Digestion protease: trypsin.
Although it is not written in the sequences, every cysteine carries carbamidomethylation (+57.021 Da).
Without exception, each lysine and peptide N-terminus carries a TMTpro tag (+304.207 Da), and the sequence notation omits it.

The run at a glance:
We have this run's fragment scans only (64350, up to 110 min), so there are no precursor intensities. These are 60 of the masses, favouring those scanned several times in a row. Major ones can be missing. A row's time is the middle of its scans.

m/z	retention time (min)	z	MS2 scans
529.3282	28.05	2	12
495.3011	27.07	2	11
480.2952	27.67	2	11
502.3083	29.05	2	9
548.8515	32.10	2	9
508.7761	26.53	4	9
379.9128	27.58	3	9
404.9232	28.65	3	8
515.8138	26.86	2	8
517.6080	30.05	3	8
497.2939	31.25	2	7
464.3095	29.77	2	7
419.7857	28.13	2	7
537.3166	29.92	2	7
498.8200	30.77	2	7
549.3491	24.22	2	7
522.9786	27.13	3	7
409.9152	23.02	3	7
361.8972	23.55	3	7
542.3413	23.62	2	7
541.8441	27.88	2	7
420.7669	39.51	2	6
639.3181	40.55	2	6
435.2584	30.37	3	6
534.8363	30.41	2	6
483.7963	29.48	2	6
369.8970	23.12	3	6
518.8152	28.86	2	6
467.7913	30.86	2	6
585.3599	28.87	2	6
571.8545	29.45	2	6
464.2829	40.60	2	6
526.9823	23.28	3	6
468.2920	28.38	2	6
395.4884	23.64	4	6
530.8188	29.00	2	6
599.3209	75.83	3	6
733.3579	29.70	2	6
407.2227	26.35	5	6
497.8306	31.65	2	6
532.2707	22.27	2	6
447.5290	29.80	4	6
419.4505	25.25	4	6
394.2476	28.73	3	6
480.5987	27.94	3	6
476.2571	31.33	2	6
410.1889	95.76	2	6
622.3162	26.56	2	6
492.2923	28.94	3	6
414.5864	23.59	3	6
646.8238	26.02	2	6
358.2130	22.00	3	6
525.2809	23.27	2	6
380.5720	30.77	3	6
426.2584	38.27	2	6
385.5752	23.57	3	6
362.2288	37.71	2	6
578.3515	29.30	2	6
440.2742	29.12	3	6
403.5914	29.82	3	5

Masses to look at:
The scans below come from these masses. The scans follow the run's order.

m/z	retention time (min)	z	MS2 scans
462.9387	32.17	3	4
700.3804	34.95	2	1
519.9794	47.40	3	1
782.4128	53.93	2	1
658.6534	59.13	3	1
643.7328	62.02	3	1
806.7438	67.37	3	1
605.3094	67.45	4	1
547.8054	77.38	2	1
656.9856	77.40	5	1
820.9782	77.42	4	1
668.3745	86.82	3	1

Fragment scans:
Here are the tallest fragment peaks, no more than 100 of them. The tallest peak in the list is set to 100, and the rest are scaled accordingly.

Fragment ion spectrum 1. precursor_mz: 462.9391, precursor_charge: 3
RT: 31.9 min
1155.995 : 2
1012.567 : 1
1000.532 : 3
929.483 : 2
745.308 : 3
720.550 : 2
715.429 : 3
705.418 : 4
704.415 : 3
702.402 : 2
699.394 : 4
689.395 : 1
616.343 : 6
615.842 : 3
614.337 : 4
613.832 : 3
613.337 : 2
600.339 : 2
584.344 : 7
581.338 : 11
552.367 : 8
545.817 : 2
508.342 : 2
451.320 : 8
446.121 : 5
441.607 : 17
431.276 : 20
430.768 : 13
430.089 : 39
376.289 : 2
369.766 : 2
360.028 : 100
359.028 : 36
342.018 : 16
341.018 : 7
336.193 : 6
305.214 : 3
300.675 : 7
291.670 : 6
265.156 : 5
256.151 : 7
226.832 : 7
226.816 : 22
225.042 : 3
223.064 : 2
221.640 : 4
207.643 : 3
Fragment assignments: no assignments
Putative peptide: unassigned

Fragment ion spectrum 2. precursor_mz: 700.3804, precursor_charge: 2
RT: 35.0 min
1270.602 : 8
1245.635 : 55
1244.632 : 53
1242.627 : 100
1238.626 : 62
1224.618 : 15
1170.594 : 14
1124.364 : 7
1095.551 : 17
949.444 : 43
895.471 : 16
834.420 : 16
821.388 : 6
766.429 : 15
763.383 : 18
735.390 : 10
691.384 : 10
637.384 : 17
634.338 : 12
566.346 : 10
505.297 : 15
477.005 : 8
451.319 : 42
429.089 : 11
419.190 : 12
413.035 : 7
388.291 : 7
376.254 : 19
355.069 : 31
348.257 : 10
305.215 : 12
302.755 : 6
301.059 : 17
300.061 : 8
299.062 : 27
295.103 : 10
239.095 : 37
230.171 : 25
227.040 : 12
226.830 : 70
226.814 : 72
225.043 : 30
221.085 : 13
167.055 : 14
Fragment assignments:
451.319 → y1
566.346 → y2
637.384 → y3
766.429 → y4
895.471 → y5
376.254 → b1
505.297 → b2
634.338 → b3
763.383 → b4
834.420 → b5
949.444 → b6
348.257 → a1
735.390 → a4
691.384 → p-H2O++
305.215 → cleaved tag
Putative peptide: AEEEADK, probability 99%

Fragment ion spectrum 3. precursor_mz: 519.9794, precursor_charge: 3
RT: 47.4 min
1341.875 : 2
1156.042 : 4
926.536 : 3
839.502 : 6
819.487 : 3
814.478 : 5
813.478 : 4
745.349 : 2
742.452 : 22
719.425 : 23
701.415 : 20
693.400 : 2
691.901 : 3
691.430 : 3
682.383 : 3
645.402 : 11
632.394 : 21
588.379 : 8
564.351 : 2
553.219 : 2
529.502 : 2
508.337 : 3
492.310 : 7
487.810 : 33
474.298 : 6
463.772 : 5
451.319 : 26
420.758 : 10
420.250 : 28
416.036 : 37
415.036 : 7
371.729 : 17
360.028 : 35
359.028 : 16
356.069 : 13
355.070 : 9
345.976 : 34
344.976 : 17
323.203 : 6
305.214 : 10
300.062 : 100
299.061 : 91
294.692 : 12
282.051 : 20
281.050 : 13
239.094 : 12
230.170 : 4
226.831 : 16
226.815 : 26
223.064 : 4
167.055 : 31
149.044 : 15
Fragment assignments:
451.319 → y1
588.379 → y2
294.692 → y2++
645.402 → y3
323.203 → y3++
742.452 → y4
371.729 → y4++
839.502 → y5
926.536 → y6
463.772 → y6++
632.394 → b3
719.425 → b4
701.415 → b4-H2O
691.430 → a4
305.214 → cleaved tag
Putative peptide: DVISPPGHK, probability 99%

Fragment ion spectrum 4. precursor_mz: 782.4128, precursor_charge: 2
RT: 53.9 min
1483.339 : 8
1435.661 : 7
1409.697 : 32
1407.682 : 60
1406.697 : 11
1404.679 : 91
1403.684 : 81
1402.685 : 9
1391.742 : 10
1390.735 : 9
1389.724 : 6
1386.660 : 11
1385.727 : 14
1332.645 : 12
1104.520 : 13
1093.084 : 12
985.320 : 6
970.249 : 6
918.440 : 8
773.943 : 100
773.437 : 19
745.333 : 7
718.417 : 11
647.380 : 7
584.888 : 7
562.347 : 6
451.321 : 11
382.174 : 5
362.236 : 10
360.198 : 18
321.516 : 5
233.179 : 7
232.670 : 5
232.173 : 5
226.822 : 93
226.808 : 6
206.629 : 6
Fragment assignments:
360.198 → y3
362.236 → b1
647.380 → b3
718.417 → b4
Putative peptide: GVWASVNGEGQR, probability 90%

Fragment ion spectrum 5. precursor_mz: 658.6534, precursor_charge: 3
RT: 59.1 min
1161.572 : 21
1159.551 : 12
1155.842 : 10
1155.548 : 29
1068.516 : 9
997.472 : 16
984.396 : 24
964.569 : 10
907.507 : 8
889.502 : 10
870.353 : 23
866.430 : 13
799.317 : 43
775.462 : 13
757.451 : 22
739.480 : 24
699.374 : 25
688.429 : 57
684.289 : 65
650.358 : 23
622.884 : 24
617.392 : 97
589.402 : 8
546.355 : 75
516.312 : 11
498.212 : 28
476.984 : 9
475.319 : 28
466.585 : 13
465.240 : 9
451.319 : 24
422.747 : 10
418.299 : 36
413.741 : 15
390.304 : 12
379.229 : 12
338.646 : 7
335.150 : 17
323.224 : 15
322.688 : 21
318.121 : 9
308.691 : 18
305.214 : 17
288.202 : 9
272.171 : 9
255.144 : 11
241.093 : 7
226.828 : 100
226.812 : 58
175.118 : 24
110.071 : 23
Fragment assignments:
175.118 → y1
335.150 → y2
498.212 → y3
684.289 → y4
799.317 → y5
870.353 → y6
984.396 → y7
418.299 → b1
475.319 → b2
546.355 → b3
617.392 → b4
688.429 → b5
775.462 → b6
889.502 → b7
318.121 → y2-NH3
241.093 → y3-NH3++
757.451 → b6-H2O
390.304 → a1
305.214 → cleaved tag
Putative peptide: IGAAASNTNADWYCR, probability 99%

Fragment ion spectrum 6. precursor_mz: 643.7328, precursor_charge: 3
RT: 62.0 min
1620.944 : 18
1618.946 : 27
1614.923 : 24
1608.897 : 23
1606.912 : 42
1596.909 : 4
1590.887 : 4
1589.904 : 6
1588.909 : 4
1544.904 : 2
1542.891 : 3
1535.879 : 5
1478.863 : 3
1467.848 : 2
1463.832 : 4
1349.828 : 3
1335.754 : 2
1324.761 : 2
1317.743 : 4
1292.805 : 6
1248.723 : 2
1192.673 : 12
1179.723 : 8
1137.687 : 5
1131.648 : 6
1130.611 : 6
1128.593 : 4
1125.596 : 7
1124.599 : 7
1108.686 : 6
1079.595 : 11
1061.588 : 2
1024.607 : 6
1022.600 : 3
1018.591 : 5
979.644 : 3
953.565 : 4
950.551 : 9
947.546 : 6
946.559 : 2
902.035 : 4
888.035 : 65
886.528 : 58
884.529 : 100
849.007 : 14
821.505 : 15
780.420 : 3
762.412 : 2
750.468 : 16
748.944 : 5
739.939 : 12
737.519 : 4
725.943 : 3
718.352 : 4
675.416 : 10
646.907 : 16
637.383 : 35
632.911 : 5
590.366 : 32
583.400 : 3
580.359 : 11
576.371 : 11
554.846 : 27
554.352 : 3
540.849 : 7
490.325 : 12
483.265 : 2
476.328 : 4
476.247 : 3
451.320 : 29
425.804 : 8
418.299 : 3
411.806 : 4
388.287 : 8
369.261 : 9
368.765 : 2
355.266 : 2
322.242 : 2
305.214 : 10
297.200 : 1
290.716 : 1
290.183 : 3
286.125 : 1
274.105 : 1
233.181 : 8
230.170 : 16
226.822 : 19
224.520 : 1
Fragment assignments:
451.320 → y1
637.383 → y3
750.468 → y4
821.505 → y5
950.551 → y6
1192.673 → y8
737.519 → b1
369.261 → b1++
979.644 → b3
490.325 → b3++
1108.686 → b4
554.846 → b4++
1179.723 → b5
590.366 → b5++
1292.805 → b6
646.907 → b6++
1478.863 → b8
739.939 → b8++
305.214 → cleaved tag
Putative peptide: KEIEAIAS[Formyl]K, probability 65%; or KEIAEIAS[Formyl]K, probability 5%

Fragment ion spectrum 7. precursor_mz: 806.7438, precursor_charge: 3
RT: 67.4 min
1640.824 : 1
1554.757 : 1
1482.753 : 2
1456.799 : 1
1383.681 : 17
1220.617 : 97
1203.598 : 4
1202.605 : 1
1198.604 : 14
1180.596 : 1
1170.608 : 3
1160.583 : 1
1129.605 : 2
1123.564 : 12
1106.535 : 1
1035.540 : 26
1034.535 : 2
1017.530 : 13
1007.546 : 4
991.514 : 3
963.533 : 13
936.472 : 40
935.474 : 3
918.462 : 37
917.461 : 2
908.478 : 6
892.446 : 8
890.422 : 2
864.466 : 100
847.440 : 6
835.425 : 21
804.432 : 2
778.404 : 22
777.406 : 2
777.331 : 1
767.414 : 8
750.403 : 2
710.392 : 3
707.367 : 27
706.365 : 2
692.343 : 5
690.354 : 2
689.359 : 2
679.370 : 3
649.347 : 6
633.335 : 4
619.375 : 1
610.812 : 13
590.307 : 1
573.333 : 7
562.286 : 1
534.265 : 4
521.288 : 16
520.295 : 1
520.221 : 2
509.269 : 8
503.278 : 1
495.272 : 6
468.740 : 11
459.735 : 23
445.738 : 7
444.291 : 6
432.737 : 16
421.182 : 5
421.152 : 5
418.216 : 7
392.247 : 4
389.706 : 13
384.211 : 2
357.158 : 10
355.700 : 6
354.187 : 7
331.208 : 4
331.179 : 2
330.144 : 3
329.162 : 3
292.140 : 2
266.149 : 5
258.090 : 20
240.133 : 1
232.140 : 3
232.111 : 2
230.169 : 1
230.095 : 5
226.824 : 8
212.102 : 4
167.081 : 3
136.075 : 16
Fragment assignments:
232.140 → y2
331.208 → y3
444.291 → y4
573.333 → y5
710.392 → y6
355.700 → y6++
767.414 → y7
384.211 → y7++
864.466 → y8
432.737 → y8++
963.533 → y9
1123.564 → y10
562.286 → y10++
1220.617 → y11
610.812 → y11++
1383.681 → y12
692.343 → y12++
1482.753 → y13
1640.824 → y15
392.247 → b1
521.288 → b2
707.367 → b3
778.404 → b4
835.425 → b5
936.472 → b6
1035.540 → b7
1198.604 → b8
1554.757 → b11
847.440 → y8-NH3
1106.535 → y10-NH3
1202.605 → y11-H2O
1203.598 → y11-NH3
503.278 → b2-H2O
689.359 → b3-H2O
918.462 → b6-H2O
1017.530 → b7-H2O
1180.596 → b8-H2O
679.370 → a3
908.478 → a6
1007.546 → a7
1170.608 → a8
230.095 → int. PC-CO
258.090 → int. PC
292.140 → int. PGH
357.158 → int. PCV
421.152 → int. YPC
421.182 → int. PGHE
520.221 → int. VYPC
534.265 → int. PGHEI
633.335 → int. PGHEIV
136.075 → Y immonium
Putative peptide: SEWAGTVYPCVPGHEIVGR, probability 99%

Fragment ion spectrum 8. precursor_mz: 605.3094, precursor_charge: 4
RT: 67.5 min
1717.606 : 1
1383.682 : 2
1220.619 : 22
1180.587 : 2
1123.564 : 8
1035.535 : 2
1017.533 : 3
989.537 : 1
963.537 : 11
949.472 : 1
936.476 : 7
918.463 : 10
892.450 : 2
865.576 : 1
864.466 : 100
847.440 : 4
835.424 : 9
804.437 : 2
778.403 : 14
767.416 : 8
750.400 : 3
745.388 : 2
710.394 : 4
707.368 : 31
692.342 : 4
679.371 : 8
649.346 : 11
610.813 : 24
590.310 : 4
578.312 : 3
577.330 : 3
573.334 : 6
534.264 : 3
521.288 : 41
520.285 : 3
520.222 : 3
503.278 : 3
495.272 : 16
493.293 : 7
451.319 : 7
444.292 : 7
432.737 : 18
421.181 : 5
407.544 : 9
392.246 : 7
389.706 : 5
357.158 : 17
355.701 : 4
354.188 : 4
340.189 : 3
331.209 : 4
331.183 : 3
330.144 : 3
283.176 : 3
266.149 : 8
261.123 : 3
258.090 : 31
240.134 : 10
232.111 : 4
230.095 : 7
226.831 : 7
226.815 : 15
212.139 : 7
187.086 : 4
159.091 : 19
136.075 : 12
Same neutral mass as scan 7, at another charge and at about the same time. The peaks in common include that scan's y8, y8++, y9, y10, y11, y11++, y12 and y12++.
Fragment assignments:
331.209 → y3
444.292 → y4
573.334 → y5
710.394 → y6
355.701 → y6++
767.416 → y7
864.466 → y8
432.737 → y8++
963.537 → y9
1123.564 → y10
1220.619 → y11
610.813 → y11++
407.544 → y11+++
1383.682 → y12
692.342 → y12++
949.472 → y17++
392.246 → b1
521.288 → b2
707.368 → b3
778.403 → b4
835.424 → b5
936.476 → b6
1035.535 → b7
847.440 → y8-NH3
503.278 → b2-H2O
918.463 → b6-H2O
1017.533 → b7-H2O
1180.587 → b8-H2O
493.293 → a2
679.371 → a3
230.095 → int. PC-CO
258.090 → int. PC
261.123 → int. YP
357.158 → int. PCV
421.181 → int. PGHE
520.222 → int. VYPC
534.264 → int. PGHEI
136.075 → Y immonium
159.091 → W immonium
Putative peptide: SEWAGTVYPCVPGHEIVGR, probability 99%

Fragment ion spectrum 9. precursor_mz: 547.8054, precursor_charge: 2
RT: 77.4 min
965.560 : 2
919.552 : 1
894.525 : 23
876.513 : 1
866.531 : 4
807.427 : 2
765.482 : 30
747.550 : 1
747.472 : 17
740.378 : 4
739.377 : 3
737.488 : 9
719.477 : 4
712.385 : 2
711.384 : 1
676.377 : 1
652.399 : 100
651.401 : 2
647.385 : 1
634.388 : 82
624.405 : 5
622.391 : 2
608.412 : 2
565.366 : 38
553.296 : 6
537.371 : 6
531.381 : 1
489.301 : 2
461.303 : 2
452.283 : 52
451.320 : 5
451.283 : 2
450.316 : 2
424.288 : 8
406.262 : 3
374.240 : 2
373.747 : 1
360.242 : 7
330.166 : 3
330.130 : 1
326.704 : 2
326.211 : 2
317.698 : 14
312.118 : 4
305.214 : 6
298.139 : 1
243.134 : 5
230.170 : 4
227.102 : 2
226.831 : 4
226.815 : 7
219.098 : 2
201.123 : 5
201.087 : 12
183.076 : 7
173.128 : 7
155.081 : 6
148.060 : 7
Fragment assignments:
201.087 → y2
330.130 → y3
452.283 → b1
565.366 → b2
652.399 → b3
765.482 → b4
894.525 → b5
965.560 → b6
183.076 → y2-H2O
312.118 → y3-H2O
634.388 → b3-H2O
747.472 → b4-H2O
876.513 → b5-H2O
424.288 → a1
537.371 → a2
624.405 → a3
737.488 → a4
866.531 → a5
173.128 → int. IS-CO
201.123 → int. IS
243.134 → int. IE
330.166 → int. SIE
305.214 → cleaved tag
Putative peptide: FISIEAE[Dehydrated], probability 85%

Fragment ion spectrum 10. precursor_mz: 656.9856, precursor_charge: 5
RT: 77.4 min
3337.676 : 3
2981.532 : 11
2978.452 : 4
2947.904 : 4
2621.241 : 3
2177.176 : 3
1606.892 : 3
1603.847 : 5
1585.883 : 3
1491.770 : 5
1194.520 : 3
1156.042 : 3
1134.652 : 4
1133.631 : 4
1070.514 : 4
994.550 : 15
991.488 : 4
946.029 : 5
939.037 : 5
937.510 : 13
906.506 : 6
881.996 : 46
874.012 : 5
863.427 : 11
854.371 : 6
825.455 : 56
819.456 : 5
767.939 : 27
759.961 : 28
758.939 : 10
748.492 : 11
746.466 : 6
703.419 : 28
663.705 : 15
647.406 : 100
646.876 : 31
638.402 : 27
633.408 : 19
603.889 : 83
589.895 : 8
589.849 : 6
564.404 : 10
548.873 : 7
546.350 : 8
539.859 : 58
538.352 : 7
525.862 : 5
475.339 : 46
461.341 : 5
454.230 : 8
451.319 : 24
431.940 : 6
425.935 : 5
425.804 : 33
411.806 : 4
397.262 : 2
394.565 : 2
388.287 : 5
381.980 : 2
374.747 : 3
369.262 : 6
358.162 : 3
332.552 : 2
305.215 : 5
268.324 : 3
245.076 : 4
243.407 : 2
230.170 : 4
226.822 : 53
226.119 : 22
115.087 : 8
Fragment assignments:
451.319 → y1
564.404 → y2
589.849 → y7++
646.876 → y8++
703.419 → y9++
767.939 → y10++
825.455 → y11++
881.996 → y12++
946.029 → y13++
994.550 → y14++
369.262 → b1++
425.804 → b2++
475.339 → b3++
539.859 → b4++
603.889 → b5++
647.406 → b6++
759.961 → b8++
874.012 → b10++
906.506 → b18+++
758.939 → y10-H2O++
937.510 → y13-NH3++
638.402 → b6-H2O++
226.119 → int. PQ
245.076 → int. DE
358.162 → int. LDE
454.230 → int. PQLD
305.215 → cleaved tag
Putative peptide: KIVEQSPQLDELNSLREEIK, probability 99%

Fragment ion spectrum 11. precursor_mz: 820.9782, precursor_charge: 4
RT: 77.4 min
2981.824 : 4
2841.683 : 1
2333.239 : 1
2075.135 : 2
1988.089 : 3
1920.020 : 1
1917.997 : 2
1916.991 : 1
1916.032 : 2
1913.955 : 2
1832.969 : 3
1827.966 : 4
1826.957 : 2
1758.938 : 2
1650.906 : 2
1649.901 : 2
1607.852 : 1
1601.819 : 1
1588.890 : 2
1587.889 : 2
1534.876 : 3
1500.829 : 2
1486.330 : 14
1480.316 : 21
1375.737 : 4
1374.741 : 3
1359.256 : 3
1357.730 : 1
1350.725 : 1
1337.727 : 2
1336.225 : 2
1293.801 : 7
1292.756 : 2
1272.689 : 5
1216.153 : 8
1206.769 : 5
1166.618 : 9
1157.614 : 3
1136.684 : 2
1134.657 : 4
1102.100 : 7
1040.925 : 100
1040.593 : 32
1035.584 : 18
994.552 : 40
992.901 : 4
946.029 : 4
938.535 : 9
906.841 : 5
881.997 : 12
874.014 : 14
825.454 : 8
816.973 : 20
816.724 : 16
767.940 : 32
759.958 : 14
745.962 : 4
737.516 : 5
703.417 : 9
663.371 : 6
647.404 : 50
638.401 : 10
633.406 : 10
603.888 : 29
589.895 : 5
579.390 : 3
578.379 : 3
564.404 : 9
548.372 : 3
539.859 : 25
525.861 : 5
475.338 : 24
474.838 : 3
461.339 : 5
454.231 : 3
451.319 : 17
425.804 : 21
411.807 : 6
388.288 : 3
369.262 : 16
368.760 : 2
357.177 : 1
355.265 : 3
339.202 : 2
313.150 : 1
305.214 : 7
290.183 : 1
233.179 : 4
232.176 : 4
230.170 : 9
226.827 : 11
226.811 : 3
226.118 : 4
The same neutral mass as scan 10, in a different charge state and at about the same time. The peaks in common include scan 10's y1, y2, y9++, y10++, y11++, y12++, y13++ and y14++.
Fragment assignments:
451.319 → y1
564.404 → y2
1292.756 → y8
703.417 → y9++
1534.876 → y10
767.940 → y10++
1649.901 → y11
825.454 → y11++
881.997 → y12++
946.029 → y13++
1988.089 → y14
994.552 → y14++
663.371 → y14+++
2075.135 → y15
1102.100 → y16++
1166.618 → y17++
1216.153 → y18++
1272.689 → y19++
737.516 → b1
369.262 → b1++
425.804 → b2++
475.338 → b3++
539.859 → b4++
1206.769 → b5
603.888 → b5++
1293.801 → b6
647.404 → b6++
759.958 → b8++
874.014 → b10++
938.535 → b11++
1359.256 → b18++
1157.614 → y17-H2O++
638.401 → b6-H2O++
1350.725 → b18-NH3++
816.724 → p-NH3++++
226.118 → int. PQ
313.150 → int. QSP
339.202 → int. PQL
357.177 → int. VEQ
454.231 → int. PQLD
305.214 → cleaved tag
816.973 → p-NH3++++ isotope
1650.906 → y11 isotope
Putative peptide: KIVEQSPQLDELNSLREEIK, probability 99%

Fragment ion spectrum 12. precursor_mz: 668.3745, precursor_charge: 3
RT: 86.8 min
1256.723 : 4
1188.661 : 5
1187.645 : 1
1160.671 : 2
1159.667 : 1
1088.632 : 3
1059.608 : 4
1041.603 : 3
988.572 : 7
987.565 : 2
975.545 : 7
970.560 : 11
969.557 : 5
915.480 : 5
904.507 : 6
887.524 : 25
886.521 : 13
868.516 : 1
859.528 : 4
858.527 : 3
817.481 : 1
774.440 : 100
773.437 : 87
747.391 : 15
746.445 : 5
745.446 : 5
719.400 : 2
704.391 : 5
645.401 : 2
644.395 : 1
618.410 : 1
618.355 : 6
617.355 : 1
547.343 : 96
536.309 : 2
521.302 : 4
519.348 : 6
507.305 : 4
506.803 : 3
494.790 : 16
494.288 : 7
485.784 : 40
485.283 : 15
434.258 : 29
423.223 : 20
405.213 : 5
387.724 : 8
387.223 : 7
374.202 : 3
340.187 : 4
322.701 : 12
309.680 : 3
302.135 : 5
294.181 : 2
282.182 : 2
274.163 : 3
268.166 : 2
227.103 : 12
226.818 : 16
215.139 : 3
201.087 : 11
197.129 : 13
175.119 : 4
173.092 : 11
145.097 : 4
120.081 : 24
Fragment assignments:
175.119 → y1
617.355 → y5
704.391 → y6
817.481 → y7
904.507 → y8
975.545 → y9
1088.632 → y10
1159.667 → y11
1256.723 → y12
618.355 → b3
747.391 → b4
915.480 → b6
536.309 → y10-NH3++
719.400 → a4
1160.671 → y11 isotope
Putative peptide: NQAEPAIASLSTLLDR, probability 90%

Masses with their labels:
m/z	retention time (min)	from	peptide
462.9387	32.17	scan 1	unlabelled
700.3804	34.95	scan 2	AEEEADK
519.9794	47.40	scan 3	DVISPPGHK
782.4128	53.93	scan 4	GVWASVNGEGQR
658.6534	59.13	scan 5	IGAAASNTNADWYCR
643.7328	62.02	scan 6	KEIEAIAS[Formyl]K (uncertain)
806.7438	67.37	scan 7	SEWAGTVYPCVPGHEIVGR
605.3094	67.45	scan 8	SEWAGTVYPCVPGHEIVGR
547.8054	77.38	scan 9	FISIEAE[Dehydrated]
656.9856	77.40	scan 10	KIVEQSPQLDELNSLREEIK
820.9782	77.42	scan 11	KIVEQSPQLDELNSLREEIK
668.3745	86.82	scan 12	NQAEPAIASLSTLLDR